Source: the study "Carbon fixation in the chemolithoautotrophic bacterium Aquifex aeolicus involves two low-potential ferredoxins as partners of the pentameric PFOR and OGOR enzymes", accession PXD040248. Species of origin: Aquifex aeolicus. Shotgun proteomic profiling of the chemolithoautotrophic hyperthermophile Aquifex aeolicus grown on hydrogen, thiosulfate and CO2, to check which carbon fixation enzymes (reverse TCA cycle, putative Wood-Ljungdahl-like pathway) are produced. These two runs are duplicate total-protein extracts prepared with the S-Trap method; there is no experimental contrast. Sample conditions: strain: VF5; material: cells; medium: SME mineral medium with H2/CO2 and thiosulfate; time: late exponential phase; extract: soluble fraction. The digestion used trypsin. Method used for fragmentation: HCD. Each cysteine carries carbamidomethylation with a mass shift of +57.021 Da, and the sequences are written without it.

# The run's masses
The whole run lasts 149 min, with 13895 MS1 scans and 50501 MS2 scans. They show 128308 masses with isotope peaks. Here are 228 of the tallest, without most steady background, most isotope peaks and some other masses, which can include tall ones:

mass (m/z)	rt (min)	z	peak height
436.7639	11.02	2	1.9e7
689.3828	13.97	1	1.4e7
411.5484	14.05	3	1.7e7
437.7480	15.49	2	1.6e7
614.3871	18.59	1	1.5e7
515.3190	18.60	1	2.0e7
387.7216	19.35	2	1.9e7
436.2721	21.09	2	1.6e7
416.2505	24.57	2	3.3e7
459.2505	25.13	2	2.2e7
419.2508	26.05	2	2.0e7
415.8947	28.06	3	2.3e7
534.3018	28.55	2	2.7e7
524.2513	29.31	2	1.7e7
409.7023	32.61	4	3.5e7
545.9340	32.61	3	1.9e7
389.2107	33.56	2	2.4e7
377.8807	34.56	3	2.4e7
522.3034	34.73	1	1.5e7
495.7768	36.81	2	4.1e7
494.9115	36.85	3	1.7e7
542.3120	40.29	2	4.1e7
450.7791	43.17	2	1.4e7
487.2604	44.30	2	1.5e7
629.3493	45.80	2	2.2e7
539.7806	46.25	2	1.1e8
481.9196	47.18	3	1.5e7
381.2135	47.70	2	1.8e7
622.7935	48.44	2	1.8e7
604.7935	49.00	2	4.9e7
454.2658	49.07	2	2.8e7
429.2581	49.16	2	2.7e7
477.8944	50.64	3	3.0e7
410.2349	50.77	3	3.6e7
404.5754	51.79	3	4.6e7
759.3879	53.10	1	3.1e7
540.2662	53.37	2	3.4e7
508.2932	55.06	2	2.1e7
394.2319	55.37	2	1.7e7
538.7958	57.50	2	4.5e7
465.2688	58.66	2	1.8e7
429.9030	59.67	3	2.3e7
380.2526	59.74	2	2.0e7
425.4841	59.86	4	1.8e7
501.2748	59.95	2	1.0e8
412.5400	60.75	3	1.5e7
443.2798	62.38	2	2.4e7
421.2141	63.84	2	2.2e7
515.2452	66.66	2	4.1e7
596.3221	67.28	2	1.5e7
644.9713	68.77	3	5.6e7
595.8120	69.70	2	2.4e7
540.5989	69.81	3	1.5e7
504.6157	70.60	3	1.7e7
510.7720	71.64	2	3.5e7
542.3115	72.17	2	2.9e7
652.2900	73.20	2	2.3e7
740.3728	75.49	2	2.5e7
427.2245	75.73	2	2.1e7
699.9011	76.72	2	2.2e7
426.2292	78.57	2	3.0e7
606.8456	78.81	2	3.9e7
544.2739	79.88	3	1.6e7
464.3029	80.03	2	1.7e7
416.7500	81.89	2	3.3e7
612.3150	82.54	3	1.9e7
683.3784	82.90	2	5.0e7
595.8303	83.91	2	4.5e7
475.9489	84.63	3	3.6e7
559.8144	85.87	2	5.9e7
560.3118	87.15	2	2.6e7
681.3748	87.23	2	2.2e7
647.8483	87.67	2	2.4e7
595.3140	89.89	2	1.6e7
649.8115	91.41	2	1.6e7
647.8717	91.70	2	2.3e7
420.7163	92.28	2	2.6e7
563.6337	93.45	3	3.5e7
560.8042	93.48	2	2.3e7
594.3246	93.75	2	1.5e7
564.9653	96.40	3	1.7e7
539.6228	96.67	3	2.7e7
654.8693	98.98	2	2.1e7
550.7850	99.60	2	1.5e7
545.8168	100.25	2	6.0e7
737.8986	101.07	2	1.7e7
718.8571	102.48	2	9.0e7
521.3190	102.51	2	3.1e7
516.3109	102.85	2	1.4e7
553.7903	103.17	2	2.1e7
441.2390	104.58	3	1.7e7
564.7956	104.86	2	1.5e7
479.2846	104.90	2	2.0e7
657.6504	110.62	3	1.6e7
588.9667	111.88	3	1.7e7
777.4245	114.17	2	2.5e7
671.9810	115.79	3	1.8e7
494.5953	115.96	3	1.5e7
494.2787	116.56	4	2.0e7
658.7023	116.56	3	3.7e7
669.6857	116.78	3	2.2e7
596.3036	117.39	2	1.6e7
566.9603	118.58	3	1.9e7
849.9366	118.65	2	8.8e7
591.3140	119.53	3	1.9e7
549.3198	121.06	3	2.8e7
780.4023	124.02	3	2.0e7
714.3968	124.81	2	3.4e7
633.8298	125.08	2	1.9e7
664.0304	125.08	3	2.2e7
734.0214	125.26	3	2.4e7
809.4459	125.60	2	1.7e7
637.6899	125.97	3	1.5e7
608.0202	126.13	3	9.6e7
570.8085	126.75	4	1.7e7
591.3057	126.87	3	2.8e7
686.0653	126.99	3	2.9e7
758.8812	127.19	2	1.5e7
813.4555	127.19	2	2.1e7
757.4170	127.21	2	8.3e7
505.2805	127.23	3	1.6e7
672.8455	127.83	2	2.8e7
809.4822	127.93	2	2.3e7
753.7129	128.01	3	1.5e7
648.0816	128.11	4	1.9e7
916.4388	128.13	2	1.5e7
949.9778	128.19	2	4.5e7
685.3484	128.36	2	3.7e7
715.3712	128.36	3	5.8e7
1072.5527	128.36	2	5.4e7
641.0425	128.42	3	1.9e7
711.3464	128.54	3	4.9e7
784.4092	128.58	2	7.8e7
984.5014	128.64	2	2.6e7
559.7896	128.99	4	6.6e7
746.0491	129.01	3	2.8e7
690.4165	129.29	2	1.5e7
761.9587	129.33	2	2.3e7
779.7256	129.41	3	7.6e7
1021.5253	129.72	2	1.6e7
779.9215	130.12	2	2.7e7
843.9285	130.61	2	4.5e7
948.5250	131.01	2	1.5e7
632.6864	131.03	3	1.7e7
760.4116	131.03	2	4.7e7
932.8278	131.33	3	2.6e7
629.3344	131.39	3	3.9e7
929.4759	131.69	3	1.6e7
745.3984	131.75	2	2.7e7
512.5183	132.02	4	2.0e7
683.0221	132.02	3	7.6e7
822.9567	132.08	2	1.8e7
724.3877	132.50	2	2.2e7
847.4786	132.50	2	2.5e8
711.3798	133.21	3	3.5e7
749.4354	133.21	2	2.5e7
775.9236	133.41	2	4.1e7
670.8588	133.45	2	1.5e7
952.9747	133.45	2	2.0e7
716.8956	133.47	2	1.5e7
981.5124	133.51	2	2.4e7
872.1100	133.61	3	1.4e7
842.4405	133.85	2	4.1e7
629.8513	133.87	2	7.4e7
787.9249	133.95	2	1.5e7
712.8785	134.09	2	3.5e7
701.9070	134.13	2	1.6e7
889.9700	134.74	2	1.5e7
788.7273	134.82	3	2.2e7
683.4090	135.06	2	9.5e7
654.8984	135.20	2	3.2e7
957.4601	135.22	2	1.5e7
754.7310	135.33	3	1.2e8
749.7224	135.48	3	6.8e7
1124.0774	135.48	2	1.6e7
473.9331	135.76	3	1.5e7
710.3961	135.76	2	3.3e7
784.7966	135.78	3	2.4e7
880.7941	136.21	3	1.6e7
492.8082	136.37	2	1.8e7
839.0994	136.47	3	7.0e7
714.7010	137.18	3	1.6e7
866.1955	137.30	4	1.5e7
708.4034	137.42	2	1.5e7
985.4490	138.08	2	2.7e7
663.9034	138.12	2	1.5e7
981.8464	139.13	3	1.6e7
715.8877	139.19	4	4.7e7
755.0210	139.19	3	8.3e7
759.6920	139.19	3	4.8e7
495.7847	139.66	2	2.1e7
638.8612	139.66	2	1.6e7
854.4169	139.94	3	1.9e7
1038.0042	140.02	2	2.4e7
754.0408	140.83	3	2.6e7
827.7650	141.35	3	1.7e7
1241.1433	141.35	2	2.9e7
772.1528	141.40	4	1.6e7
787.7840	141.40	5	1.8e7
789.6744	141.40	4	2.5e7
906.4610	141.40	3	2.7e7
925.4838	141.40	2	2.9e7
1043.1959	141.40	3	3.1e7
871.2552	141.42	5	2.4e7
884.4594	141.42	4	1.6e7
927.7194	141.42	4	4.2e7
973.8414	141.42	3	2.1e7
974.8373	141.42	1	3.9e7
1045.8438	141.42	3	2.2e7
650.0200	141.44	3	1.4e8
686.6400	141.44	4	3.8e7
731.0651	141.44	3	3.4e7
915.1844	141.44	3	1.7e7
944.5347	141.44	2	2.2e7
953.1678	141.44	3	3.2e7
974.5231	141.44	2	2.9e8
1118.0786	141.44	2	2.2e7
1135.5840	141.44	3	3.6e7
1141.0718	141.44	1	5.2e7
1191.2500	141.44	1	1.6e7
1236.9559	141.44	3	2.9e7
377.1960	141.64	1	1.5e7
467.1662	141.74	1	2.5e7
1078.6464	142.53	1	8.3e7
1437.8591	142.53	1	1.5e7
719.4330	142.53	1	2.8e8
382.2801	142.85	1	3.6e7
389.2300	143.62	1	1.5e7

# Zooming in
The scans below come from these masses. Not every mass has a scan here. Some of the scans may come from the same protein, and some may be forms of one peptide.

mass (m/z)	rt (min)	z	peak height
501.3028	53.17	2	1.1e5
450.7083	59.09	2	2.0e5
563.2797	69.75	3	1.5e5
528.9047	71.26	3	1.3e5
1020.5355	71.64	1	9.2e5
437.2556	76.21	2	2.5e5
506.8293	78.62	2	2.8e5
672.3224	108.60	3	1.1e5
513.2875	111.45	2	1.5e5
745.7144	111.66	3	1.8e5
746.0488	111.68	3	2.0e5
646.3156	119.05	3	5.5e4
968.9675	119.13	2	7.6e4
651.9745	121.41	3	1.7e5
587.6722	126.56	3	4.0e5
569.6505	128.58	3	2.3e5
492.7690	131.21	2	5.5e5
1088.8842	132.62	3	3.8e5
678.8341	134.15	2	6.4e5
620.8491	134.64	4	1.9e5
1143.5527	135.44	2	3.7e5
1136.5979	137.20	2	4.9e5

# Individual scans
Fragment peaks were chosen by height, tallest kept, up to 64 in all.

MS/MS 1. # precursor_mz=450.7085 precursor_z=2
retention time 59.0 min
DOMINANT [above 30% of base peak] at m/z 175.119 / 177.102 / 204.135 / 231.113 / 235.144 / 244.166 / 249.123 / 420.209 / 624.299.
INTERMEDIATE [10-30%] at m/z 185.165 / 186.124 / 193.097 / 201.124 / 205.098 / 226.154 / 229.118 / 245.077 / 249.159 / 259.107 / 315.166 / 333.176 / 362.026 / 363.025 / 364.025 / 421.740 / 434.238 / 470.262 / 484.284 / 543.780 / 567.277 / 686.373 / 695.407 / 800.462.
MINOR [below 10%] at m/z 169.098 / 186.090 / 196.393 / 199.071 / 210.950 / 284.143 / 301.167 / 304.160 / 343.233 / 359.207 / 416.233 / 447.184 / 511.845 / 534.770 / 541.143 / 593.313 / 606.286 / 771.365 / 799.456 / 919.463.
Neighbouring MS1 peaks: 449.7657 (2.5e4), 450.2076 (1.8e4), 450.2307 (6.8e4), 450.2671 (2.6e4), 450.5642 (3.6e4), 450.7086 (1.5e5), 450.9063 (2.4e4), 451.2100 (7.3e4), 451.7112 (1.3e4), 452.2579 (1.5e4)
ID: EFGFSEGK (prob. 99%)
Source protein: CRISPR-associated helicase Cas3 (aq_371, O66694)
Peaks accounted for:
y2-H2O: 186.124
y2: 204.135
a2: 249.123
b2-H2O: 259.107
y5²⁺: 284.143
y3-H2O: 315.166
y3: 333.176
y4: 420.209
y5: 567.277
y6-H2O: 606.286
y6: 624.299
y7: 771.365

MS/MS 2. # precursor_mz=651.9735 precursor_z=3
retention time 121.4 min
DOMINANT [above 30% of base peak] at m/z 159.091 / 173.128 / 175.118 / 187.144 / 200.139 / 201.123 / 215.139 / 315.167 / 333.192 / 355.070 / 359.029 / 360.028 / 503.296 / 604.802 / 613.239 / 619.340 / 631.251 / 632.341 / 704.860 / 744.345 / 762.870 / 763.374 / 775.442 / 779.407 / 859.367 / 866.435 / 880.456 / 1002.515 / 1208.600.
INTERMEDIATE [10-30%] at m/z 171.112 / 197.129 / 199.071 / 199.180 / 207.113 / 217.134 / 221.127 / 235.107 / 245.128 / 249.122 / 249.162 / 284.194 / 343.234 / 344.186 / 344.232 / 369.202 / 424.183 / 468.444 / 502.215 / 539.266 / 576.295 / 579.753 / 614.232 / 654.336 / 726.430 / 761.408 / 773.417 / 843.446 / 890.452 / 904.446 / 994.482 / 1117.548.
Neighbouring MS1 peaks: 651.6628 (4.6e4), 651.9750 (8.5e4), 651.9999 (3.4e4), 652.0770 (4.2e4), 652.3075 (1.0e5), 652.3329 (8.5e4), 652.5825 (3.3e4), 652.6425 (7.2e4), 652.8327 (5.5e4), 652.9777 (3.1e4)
ID: KEEDELDTNTFEGIWK (prob. 99%)
Source protein: CRISPR-associated helicase Cas3 (aq_371, O66694)
Peaks accounted for:
imm. W: 159.091
y2: 333.192
b4: 502.215
y4: 503.296
y9-H2O²⁺: 539.266
b5-H2O: 613.239
b5-NH3: 614.232
b5: 631.251
y5: 632.341
b6: 744.345
y6-H2O: 761.408
y6: 779.407
b7: 859.367
y7: 880.456

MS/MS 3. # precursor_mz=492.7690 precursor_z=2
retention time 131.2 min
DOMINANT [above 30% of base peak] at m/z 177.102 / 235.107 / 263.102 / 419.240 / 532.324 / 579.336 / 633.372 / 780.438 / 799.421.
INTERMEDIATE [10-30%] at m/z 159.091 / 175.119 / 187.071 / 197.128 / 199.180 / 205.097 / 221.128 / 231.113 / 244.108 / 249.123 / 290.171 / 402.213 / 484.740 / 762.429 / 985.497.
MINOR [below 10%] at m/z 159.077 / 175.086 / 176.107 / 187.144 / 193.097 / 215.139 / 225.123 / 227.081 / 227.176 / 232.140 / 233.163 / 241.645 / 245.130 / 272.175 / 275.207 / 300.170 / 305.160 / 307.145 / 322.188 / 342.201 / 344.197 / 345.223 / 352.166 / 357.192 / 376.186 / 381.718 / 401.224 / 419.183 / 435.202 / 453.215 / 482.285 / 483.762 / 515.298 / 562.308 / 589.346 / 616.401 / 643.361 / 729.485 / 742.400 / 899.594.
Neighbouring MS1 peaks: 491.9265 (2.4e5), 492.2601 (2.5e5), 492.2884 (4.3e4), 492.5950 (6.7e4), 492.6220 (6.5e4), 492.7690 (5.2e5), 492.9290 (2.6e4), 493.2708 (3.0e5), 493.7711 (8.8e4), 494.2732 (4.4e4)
ID: GFFTLPFR (prob. 99%)
Source protein: CRISPR-associated helicase Cas3 (aq_371, O66694)
Peaks accounted for:
y1: 175.119
a2: 177.102
internal-TL-CO: 187.144
internal-TL-H2O: 197.128
b2: 205.097
internal-TL: 215.139
internal-FT-CO: 221.128
internal-FT-H2O: 231.113
internal-PF: 245.130
internal-FT: 249.123
y2-NH3: 305.160
y2: 322.188
b3: 352.166
y6-H2O²⁺: 381.718
y3-NH3: 402.213
y3: 419.240
b4-H2O: 435.202
b4: 453.215
precursor-H2O²⁺: 483.762
y4-NH3: 515.298
y4: 532.324
y5: 633.372
y6-H2O: 762.429
y6: 780.438
Further peaks fit a co-eluting peptide: DFIIWGYPHIGR [z=3] - y2 232.140, b2 263.102, y3 345.223, b3 376.186, y4 482.285, y5 579.336, y6 742.400, y7 799.421, y8 985.497

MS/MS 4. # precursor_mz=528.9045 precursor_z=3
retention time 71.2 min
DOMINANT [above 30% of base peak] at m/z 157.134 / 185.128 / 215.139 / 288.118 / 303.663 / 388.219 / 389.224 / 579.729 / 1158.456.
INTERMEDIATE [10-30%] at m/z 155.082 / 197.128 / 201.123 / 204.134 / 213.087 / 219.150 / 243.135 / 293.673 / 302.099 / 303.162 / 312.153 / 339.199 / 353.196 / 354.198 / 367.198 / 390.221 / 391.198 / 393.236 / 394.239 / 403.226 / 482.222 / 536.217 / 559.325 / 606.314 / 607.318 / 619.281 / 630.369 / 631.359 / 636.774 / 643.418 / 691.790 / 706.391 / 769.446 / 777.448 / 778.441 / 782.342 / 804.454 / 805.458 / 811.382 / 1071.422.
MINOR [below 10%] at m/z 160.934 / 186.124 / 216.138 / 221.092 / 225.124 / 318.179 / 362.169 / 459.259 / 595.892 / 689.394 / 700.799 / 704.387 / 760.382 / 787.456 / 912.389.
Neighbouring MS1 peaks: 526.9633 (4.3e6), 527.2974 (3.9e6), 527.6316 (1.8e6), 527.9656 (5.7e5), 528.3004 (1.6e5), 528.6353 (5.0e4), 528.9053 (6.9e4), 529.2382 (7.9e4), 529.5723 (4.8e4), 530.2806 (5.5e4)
ID: ALELSCEYHDYGK (prob. 99%)
Source protein: CRISPR-associated helicase Cas3 (aq_371, O66694)
Peaks accounted for:
a2: 157.134
b2: 185.128
y2-H2O: 186.124
y2: 204.134
y3: 367.198
y4: 482.222
y8²⁺: 536.217
y9²⁺: 579.729
y5: 619.281
y11-H2O²⁺: 691.790
y11²⁺: 700.799
y6: 782.342
y8: 1071.422
y9: 1158.456

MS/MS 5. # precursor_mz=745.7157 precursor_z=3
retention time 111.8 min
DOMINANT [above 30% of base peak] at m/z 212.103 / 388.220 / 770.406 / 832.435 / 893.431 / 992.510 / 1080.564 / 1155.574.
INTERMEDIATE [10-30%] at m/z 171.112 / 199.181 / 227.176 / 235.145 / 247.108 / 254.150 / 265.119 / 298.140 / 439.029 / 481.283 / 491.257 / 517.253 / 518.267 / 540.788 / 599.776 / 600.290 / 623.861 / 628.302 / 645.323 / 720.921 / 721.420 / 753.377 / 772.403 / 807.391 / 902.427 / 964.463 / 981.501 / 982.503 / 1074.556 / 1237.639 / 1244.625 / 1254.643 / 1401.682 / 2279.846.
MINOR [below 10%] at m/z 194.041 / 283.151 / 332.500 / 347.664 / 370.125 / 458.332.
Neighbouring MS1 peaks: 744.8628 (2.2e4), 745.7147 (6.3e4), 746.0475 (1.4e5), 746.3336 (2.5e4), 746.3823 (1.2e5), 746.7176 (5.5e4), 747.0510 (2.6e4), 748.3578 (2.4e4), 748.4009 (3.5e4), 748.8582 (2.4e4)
ID: GIKDIENPNVYVFTQEPSGK (prob. 90%)
Source protein: CRISPR-associated helicase Cas3 (aq_371, O66694)
Peaks accounted for:
b2: 171.112
internal-NP: 212.103
y4: 388.220
b9²⁺: 491.257
y5: 517.253
b10²⁺: 540.788
y6-NH3: 628.302
y6: 645.323
b7-NH3: 753.377
b7: 770.406
y8: 893.431
b9-NH3: 964.463
b9: 981.501
b9 M+1: 982.503
y9: 992.510
b10: 1080.564
y10: 1155.574
y11: 1254.643

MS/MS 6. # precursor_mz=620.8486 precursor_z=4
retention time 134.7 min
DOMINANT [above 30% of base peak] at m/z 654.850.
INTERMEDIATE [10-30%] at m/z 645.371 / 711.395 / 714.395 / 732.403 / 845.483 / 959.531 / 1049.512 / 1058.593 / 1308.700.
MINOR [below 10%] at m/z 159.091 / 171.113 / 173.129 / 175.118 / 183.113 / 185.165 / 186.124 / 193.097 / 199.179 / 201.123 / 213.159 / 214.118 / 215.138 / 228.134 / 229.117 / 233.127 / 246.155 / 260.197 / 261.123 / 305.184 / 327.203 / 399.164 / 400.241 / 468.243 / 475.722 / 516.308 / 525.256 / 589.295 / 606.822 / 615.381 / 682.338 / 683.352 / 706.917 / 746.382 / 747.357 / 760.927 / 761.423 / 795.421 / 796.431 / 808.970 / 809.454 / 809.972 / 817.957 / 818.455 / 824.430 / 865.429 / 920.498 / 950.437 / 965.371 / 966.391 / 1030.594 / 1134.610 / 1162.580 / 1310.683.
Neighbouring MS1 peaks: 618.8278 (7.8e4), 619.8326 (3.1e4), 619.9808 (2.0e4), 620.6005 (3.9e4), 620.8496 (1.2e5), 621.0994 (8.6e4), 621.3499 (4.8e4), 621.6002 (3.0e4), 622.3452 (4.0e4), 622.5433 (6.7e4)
ID: FRDILSLNVIPYQFREEVLK isolated at M+1 (prob. 90%)
Source protein: CRISPR-associated helicase Cas3 (aq_371, O66694)
Peaks accounted for:
internal-LS-CO: 173.129
internal-LS-H2O: 183.113
internal-VI-CO: 185.165
internal-NV-CO: 186.124
internal-LS: 201.123
internal-VI: 213.159
internal-NV: 214.118
internal-LN: 228.134
internal-DI: 229.117
internal-PY-CO: 233.127
y2: 260.197
internal-PY: 261.123
internal-LNV: 327.203
b5: 645.371
y10²⁺: 654.850
y11²⁺: 711.395
b6-H2O: 714.395
b6: 732.403
y12²⁺: 760.927
y12²⁺ M+1: 761.423
y13²⁺: 817.957
y13²⁺ M+1: 818.455
b7: 845.483
b8: 959.531
b9: 1058.593
y10: 1308.700

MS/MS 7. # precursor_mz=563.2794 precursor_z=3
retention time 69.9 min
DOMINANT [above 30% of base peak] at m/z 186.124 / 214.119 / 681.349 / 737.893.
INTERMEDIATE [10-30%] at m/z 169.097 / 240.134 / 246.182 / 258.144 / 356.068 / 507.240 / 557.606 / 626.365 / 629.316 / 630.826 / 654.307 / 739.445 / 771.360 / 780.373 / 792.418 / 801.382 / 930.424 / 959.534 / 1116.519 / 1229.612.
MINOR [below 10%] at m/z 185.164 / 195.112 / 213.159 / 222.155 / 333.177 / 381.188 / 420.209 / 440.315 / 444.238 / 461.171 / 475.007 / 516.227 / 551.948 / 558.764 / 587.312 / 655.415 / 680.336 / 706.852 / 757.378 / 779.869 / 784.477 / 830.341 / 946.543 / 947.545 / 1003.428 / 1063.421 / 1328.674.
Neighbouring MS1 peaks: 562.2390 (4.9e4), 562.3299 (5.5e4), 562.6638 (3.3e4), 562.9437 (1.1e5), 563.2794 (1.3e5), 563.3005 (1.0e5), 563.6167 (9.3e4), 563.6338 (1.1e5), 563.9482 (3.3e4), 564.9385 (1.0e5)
ID: KEEEIKEFFSSGEK isolated at M+1 (prob. 99%)
Source protein: CRISPR-associated helicase Cas3 (aq_371, O66694)
Peaks accounted for:
b2-H2O: 240.134
b2: 258.144
y3: 333.177
y4: 420.209
y5: 507.240
b4: 516.227
b5: 629.316
y6: 654.307
y13-NH3²⁺: 771.360
y13²⁺: 779.869
y13²⁺ M+1: 780.373
y7: 801.382
y8: 930.424

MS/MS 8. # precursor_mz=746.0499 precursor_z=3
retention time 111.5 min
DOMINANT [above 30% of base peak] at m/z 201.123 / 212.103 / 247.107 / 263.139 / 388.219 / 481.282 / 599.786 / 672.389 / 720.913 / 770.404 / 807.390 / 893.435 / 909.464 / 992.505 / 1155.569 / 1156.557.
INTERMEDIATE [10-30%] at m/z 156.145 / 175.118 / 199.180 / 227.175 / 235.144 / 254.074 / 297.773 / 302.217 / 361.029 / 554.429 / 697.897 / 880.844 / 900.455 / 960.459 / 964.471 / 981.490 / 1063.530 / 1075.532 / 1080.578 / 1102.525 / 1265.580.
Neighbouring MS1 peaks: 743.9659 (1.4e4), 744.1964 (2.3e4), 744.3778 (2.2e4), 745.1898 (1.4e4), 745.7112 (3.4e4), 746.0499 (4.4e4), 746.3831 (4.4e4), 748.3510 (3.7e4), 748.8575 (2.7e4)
ID: GIKDIENPNVYVFTQEPSGK isolated at M+1 (prob. 90%)
Source protein: CRISPR-associated helicase Cas3 (aq_371, O66694)
Peaks accounted for:
y4: 388.219
b7: 770.404
y8: 893.435
y17-NH3²⁺: 960.459
b9-NH3: 964.471
y9: 992.505
y10: 1155.569

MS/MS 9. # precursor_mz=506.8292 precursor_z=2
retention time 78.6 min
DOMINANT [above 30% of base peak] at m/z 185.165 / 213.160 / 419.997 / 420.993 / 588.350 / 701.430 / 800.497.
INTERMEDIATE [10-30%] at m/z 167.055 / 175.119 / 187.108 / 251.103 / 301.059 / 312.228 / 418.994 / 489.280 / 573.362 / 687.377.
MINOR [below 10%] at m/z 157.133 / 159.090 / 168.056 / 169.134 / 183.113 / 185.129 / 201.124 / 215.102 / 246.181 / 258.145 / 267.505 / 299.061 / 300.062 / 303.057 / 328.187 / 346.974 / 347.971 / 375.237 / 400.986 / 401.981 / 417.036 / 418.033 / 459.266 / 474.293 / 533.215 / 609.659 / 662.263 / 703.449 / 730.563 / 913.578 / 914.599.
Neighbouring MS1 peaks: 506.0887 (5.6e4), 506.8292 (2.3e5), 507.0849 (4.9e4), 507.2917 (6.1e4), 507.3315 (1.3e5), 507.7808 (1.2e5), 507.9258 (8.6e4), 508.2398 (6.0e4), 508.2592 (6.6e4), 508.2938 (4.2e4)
ID: VLVIVNTVR (prob. 99%)
Source protein: CRISPR-associated helicase Cas3 (aq_371, O66694)
Peaks accounted for:
y1: 175.119
internal-TV-H2O: 183.113
a2: 185.165
internal-TV: 201.124
b2: 213.160
b3: 312.228
y3: 375.237
y4: 489.280
y5: 588.350
y6: 701.430
y7: 800.497
y8: 913.578

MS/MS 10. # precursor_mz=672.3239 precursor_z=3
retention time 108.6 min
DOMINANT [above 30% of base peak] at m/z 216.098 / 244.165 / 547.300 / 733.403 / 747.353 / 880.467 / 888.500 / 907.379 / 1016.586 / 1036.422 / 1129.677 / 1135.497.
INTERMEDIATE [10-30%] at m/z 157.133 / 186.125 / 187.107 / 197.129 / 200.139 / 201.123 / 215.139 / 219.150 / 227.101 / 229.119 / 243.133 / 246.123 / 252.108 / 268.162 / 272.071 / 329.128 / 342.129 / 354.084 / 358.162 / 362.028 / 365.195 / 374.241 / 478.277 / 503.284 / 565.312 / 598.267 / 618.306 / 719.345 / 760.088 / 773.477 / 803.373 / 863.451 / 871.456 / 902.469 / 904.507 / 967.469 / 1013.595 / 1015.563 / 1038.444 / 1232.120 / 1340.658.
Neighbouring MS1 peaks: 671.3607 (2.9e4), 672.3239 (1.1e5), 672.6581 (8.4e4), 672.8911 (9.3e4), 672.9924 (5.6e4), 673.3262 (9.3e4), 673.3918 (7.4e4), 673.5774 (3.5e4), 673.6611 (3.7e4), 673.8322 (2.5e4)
ID: HNLLSPAFVECEDENLK (prob. 99%)
Source protein: CRISPR-associated helicase Cas3 (aq_371, O66694)
Peaks accounted for:
internal-LS: 201.123
internal-VE: 229.119
b2: 252.108
b3: 365.195
y3: 374.241
b4: 478.277
y4: 503.284
b5-H2O: 547.300
b5: 565.312
y5: 618.306
b7: 733.403
y6: 747.353
b8-NH3: 863.451
b8: 880.467
y7: 907.379
y8: 1036.422
y9: 1135.497

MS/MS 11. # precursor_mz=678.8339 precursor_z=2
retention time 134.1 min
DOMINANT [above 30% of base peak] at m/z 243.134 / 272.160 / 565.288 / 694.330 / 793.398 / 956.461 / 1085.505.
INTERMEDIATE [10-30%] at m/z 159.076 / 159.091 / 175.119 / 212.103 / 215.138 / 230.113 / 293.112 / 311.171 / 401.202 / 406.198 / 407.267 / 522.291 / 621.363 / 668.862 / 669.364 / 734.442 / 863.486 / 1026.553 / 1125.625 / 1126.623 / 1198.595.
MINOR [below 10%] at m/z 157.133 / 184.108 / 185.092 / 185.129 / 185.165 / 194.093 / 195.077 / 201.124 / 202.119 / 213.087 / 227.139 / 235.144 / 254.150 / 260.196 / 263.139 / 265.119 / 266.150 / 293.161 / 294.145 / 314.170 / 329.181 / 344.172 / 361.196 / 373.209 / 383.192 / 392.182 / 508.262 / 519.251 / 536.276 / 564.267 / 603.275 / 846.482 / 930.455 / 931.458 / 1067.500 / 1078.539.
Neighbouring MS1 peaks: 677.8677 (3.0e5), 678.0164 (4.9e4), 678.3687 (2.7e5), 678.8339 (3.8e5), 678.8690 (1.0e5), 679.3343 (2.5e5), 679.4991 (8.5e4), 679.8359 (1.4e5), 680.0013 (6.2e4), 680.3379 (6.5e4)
ID: SALEYVEGFWR (prob. 99%)
Source protein: CRISPR-associated helicase Cas3 (aq_371, O66694)
Peaks accounted for:
internal-AL-CO: 157.133
b2: 159.076
imm. W: 159.091
y1: 175.119
internal-AL: 185.129
internal-LE-CO: 215.138
internal-YV-CO: 235.144
internal-LE: 243.134
b3-H2O: 254.150
internal-YV: 263.139
internal-EY-CO: 265.119
b3: 272.160
internal-EY: 293.112
internal-ALE: 314.170
y2-NH3: 344.172
y2: 361.196
a4: 373.209
b4-H2O: 383.192
internal-EYV: 392.182
b4: 401.202
internal-LEY: 406.198
y3: 508.262
b5: 564.267
y4: 565.288
y5: 694.330
y6: 793.398
y7: 956.461
y8-H2O: 1067.500
y8: 1085.505
y9: 1198.595
Further peaks fit a co-eluting peptide: QTVYEIVDFLK [z=2] - b2 230.113, y2 260.196, b3 329.181, y3 407.267, y4 522.291, y5 621.363, y6 734.442, y7 863.486, y8 1026.553, y9 1125.625

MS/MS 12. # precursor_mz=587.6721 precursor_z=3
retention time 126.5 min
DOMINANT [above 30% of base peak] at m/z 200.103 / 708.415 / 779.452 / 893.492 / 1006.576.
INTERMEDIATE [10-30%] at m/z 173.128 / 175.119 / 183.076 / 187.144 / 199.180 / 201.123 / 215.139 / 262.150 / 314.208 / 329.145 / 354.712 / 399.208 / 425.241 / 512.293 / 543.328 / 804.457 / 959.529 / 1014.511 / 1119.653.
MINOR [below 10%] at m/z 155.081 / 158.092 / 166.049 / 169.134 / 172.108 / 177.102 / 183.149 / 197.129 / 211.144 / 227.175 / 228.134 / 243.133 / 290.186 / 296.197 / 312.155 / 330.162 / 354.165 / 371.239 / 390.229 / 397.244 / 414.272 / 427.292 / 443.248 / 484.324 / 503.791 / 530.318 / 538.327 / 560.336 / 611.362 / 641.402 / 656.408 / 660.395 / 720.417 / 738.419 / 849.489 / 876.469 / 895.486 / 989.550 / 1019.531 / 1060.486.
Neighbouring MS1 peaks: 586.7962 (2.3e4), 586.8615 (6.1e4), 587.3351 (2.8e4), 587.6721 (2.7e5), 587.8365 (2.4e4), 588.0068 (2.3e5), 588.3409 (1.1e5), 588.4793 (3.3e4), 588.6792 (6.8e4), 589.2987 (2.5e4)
ID: AQELSLLLNAPVLHSR (prob. 99%)
Source protein: CRISPR-associated helicase Cas3 (aq_371, O66694)
Peaks accounted for:
y1-NH3: 158.092
internal-PV-CO: 169.134
a2: 172.108
internal-LS-CO: 173.128
y1: 175.119
b2-NH3: 183.076
internal-PV: 197.129
internal-LL-CO: 199.180
b2: 200.103
internal-LS: 201.123
internal-EL-CO: 215.139
internal-LL: 227.175
internal-LN: 228.134
internal-EL: 243.133
y2: 262.150
internal-LSL-H2O: 296.197
internal-LSL: 314.208
b3: 329.145
y6²⁺: 354.712
y7²⁺: 390.229
y3: 399.208
internal-LSLL: 427.292
internal-ELSL: 443.248
y9²⁺: 503.791
y4: 512.293
y10²⁺: 560.336
y5: 611.362
y12²⁺: 660.395
y6: 708.415
y7: 779.452
y8-NH3: 876.469
y8: 893.492
y9-NH3: 989.550
y9: 1006.576
y10: 1119.653

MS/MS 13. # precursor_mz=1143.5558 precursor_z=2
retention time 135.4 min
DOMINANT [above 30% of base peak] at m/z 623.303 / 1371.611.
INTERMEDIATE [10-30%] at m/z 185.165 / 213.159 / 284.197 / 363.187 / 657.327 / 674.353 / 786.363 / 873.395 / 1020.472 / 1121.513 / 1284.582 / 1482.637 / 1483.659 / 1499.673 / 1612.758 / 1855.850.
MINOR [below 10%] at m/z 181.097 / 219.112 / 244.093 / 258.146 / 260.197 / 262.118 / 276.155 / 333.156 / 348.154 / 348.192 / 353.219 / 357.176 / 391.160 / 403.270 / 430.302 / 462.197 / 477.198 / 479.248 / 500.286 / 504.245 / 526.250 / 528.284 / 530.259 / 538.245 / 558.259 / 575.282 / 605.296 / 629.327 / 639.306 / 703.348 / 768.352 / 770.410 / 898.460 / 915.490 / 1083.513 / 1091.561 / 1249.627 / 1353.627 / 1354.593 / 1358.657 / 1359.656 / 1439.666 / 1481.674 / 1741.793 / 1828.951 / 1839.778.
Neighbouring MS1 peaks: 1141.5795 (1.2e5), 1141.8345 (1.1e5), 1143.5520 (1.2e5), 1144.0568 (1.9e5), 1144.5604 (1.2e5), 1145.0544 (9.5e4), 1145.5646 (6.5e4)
ID: VLAFNELQSYTFSYPYSEK (prob. 99%)
Source protein: CRISPR-associated helicase Cas3 (aq_371, O66694)
Peaks accounted for:
a2: 185.165
b2: 213.159
internal-AF: 219.112
internal-NE: 244.093
y2-H2O: 258.146
internal-FN: 262.118
y2: 276.155
b3: 284.197
internal-AFN: 333.156
internal-SYP: 348.154
internal-NEL: 357.176
y3: 363.187
internal-FNE: 391.160
internal-AFNE: 462.197
internal-PYSE: 477.198
internal-FNEL: 504.245
y4: 526.250
b5-NH3: 528.284
y5-H2O: 605.296
y5: 623.303
b6-NH3: 657.327
b6: 674.353
y6-H2O: 768.352
b7-NH3: 770.410
y6: 786.363
y7: 873.395
b8-NH3: 898.460
b8: 915.490
y8: 1020.472
y9: 1121.513
b11-NH3: 1249.627
y10: 1284.582
y11-NH3: 1354.593
y11: 1371.611
y12-H2O: 1481.674
y12-NH3: 1482.637
y12: 1499.673
y13: 1612.758
y14: 1741.793
y15: 1855.850

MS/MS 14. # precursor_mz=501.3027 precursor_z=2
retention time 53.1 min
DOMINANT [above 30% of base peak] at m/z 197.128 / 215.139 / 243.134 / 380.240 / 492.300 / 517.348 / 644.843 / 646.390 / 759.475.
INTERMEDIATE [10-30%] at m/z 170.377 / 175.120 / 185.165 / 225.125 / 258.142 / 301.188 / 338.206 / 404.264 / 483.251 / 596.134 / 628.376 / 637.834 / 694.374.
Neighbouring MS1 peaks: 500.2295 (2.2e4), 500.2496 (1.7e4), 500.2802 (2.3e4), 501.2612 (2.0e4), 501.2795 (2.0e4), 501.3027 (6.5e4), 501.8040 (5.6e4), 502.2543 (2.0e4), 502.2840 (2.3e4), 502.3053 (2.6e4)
ID: ELLELTRK (prob. 90%)
Source protein: CRISPR-associated helicase Cas3 (aq_371, O66694)
Peaks accounted for:
a2: 215.139
b2-H2O: 225.125
b2: 243.134
b3-H2O: 338.206
y6²⁺: 380.240
y3: 404.264
precursor-H2O²⁺: 492.300
y4: 517.348
y5-H2O: 628.376
y5: 646.390
y6: 759.475

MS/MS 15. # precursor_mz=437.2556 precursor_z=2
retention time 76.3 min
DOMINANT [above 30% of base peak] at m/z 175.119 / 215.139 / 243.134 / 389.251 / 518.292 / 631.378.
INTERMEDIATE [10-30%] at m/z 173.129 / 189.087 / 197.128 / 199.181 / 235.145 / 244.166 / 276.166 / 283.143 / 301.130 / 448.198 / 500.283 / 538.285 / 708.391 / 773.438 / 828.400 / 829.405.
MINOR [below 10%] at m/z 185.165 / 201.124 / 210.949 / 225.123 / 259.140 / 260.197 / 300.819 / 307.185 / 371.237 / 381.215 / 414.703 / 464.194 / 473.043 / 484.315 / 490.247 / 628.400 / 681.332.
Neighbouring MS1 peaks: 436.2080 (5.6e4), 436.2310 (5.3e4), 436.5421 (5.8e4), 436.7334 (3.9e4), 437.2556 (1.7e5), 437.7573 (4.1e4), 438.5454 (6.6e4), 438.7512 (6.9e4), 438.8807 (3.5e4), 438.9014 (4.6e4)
Against scan 14, this peptide measures about 128.09 Da lighter. Shared peaks include scan 14's b2. Shifted by that mass: scan 14's y3 to 276.166 (y2 here), y4 to 389.251 (y3 here), y5 to 518.292 (y4 here), y6 to 631.378 (y5 here).
ID: ELLELTR (prob. 99%)
Source protein: CRISPR-associated helicase Cas3 (aq_371, O66694)
Peaks accounted for:
y1: 175.119
a2: 215.139
b2-H2O: 225.123
b2: 243.134
y2-NH3: 259.140
y2: 276.166
y5-H2O²⁺: 307.185
y3-H2O: 371.237
y3: 389.251
y4-H2O: 500.283
y4: 518.292
y5: 631.378

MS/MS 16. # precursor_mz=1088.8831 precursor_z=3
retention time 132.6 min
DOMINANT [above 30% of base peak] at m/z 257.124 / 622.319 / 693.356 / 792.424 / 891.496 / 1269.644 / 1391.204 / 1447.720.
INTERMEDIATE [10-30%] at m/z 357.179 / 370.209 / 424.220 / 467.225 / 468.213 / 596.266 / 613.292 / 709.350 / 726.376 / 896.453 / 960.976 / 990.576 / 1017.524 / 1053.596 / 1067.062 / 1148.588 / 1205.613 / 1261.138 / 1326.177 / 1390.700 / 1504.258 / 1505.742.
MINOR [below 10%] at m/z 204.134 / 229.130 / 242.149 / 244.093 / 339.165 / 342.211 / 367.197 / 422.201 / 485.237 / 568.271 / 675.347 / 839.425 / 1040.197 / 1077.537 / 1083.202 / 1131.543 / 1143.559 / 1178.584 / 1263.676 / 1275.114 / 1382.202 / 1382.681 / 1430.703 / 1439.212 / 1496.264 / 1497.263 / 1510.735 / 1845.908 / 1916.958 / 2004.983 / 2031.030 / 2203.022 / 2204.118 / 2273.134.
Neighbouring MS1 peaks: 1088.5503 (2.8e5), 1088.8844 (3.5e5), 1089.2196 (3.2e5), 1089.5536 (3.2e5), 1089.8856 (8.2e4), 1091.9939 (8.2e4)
ID: GAQLNELQNYVLENREECLVVVAPTGYGK isolated at M+1 (prob. 99%)
Source protein: CRISPR-associated helicase Cas3 (aq_371, O66694)
Peaks accounted for:
y2: 204.134
a3: 229.130
internal-QL: 242.149
internal-NE: 244.093
b3: 257.124
internal-LNE-H2O: 339.165
a4: 342.211
internal-LNE: 357.179
y3: 367.197
b4: 370.209
y4: 424.220
b5-NH3: 467.225
internal-QLNE: 485.237
b6-NH3: 596.266
b6: 613.292
y6: 622.319
y7-H2O: 675.347
y7: 693.356
b7-NH3: 709.350
b7: 726.376
y8: 792.424
y15²⁺: 839.425
y9: 891.496
y16²⁺: 896.453
y17²⁺: 960.976
y18²⁺: 1017.524
y19²⁺: 1067.062
b10: 1131.543
y20²⁺: 1148.588
y21²⁺: 1205.613
y22-NH3²⁺: 1261.138
y12: 1263.676
y22²⁺: 1269.644
y23²⁺: 1326.177
y24-NH3²⁺: 1382.202
y24²⁺: 1390.700
y24²⁺ M+1: 1391.204
y25-NH3²⁺: 1439.212
y25²⁺: 1447.720
y26²⁺: 1504.258

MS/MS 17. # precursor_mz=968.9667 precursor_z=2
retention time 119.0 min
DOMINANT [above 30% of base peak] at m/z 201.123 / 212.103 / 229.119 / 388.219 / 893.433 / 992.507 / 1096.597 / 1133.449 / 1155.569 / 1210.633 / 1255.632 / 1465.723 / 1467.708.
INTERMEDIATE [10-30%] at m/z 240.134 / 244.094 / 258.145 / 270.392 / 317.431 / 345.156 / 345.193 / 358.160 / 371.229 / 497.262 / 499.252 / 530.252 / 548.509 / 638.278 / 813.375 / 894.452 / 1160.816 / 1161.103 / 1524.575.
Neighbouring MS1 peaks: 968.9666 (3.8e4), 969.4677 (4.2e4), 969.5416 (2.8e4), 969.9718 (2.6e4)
Against scan 5, the neutral mass is about 298.21 Da lighter. Recurring here: that scan's y4, y8, y9 and y10.
ID: DIENPNVYVFTQEPSGK (prob. 90%)
Source protein: CRISPR-associated helicase Cas3 (aq_371, O66694)
Peaks accounted for:
a2: 201.123
internal-NP: 212.103
b2: 229.119
internal-EN: 244.094
b3: 358.160
y4: 388.219
y5-H2O: 499.252
y8: 893.433
y9: 992.507
y10: 1155.569
y13: 1465.723

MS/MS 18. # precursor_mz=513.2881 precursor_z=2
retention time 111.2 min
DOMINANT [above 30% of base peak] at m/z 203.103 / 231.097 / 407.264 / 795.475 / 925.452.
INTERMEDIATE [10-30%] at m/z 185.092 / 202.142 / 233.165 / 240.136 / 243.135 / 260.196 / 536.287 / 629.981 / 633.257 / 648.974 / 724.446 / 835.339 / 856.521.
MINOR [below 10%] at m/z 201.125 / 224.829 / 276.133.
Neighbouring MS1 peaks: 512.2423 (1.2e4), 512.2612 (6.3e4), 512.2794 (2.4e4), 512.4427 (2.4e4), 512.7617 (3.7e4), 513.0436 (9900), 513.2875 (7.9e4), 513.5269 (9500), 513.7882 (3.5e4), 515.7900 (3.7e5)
ID: TEAGFIFLK (prob. 99%)
Source protein: CRISPR-associated helicase Cas3 (aq_371, O66694)
Peaks accounted for:
a2: 203.103
b2: 231.097
y2: 260.196
internal-AGF: 276.133
y3: 407.264
y7: 795.475

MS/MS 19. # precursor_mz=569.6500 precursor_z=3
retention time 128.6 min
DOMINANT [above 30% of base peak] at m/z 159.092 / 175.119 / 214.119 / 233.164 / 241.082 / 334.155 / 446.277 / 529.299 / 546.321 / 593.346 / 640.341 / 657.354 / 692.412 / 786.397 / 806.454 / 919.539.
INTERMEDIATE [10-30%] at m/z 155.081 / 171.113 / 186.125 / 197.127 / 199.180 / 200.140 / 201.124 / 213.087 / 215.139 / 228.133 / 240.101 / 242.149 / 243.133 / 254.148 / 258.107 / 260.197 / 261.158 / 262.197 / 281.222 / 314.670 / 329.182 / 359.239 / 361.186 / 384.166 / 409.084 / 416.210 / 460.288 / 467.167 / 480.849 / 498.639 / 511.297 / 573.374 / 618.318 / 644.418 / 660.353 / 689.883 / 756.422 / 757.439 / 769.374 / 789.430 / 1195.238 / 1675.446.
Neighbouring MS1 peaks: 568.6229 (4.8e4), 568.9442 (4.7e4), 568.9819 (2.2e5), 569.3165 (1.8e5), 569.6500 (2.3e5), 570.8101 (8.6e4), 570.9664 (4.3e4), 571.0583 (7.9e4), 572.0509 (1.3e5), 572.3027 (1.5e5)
ID: KASELQELNVFWIK isolated at M+2 (prob. 99%)
Source protein: CRISPR-associated helicase Cas3 (aq_371, O66694)
Peaks accounted for:
imm. W: 159.092
internal-NV-CO: 186.125
b2: 200.140
internal-NV: 214.119
internal-EL-CO: 215.139
internal-LN: 228.133
internal-LQ: 242.149
internal-EL: 243.133
internal-QE: 258.107
y2: 260.197
b6²⁺: 329.182
internal-FW: 334.155
internal-NVF: 361.186
b4: 416.210
y3: 446.277
b5: 529.299
y4: 593.346
b6: 657.354
y5: 692.412
b7-NH3: 769.374
b7: 786.397
y6-NH3: 789.430
y6: 806.454
y7: 919.539

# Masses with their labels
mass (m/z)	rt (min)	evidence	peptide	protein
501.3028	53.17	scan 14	ELLELTRK	CRISPR-associated helicase Cas3 (O66694)
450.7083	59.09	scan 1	EFGFSEGK	CRISPR-associated helicase Cas3 (O66694)
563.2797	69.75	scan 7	KEEEIKEFFSSGEK isolated at M+1	CRISPR-associated helicase Cas3 (O66694)
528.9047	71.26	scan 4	ALELSCEYHDYGK	CRISPR-associated helicase Cas3 (O66694)
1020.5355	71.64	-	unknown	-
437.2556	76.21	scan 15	ELLELTR	CRISPR-associated helicase Cas3 (O66694)
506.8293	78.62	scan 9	VLVIVNTVR	CRISPR-associated helicase Cas3 (O66694)
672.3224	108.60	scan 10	HNLLSPAFVECEDENLK	CRISPR-associated helicase Cas3 (O66694)
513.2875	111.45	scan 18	TEAGFIFLK	CRISPR-associated helicase Cas3 (O66694)
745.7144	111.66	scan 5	GIKDIENPNVYVFTQEPSGK	CRISPR-associated helicase Cas3 (O66694)
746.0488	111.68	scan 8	GIKDIENPNVYVFTQEPSGK isolated at M+1	CRISPR-associated helicase Cas3 (O66694)
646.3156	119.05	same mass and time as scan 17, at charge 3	DIENPNVYVFTQEPSGK	CRISPR-associated helicase Cas3 (O66694)
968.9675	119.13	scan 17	DIENPNVYVFTQEPSGK	CRISPR-associated helicase Cas3 (O66694)
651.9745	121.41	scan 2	KEEDELDTNTFEGIWK	CRISPR-associated helicase Cas3 (O66694)
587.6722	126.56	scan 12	AQELSLLLNAPVLHSR	CRISPR-associated helicase Cas3 (O66694)
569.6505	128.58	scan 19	KASELQELNVFWIK isolated at M+2	CRISPR-associated helicase Cas3 (O66694)
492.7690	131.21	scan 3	GFFTLPFR	CRISPR-associated helicase Cas3 (O66694)
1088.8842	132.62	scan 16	GAQLNELQNYVLENREECLVVVAPTGYGK isolated at M+1	CRISPR-associated helicase Cas3 (O66694)
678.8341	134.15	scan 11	SALEYVEGFWR	CRISPR-associated helicase Cas3 (O66694)
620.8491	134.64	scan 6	FRDILSLNVIPYQFREEVLK isolated at M+1	CRISPR-associated helicase Cas3 (O66694)
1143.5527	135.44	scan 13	VLAFNELQSYTFSYPYSEK	CRISPR-associated helicase Cas3 (O66694)
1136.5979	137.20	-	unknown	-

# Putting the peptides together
- Scans 1, 2, 3, 4, 5, 6, 7, 8, 9, 10, 11, 12, 13, 14, 15, 16, 17, 18 and 19: 18 peptides of CRISPR-associated helicase Cas3 (aq_371, O66694). These scans cover residues 58-70, 95-111, 138-145, 222-259, 262-269, 301-316, 447-455, 457-472, 481-494, 535-554, 561-568, 603-613, 629-648, 663-681 and 690-703 of its 729 residues.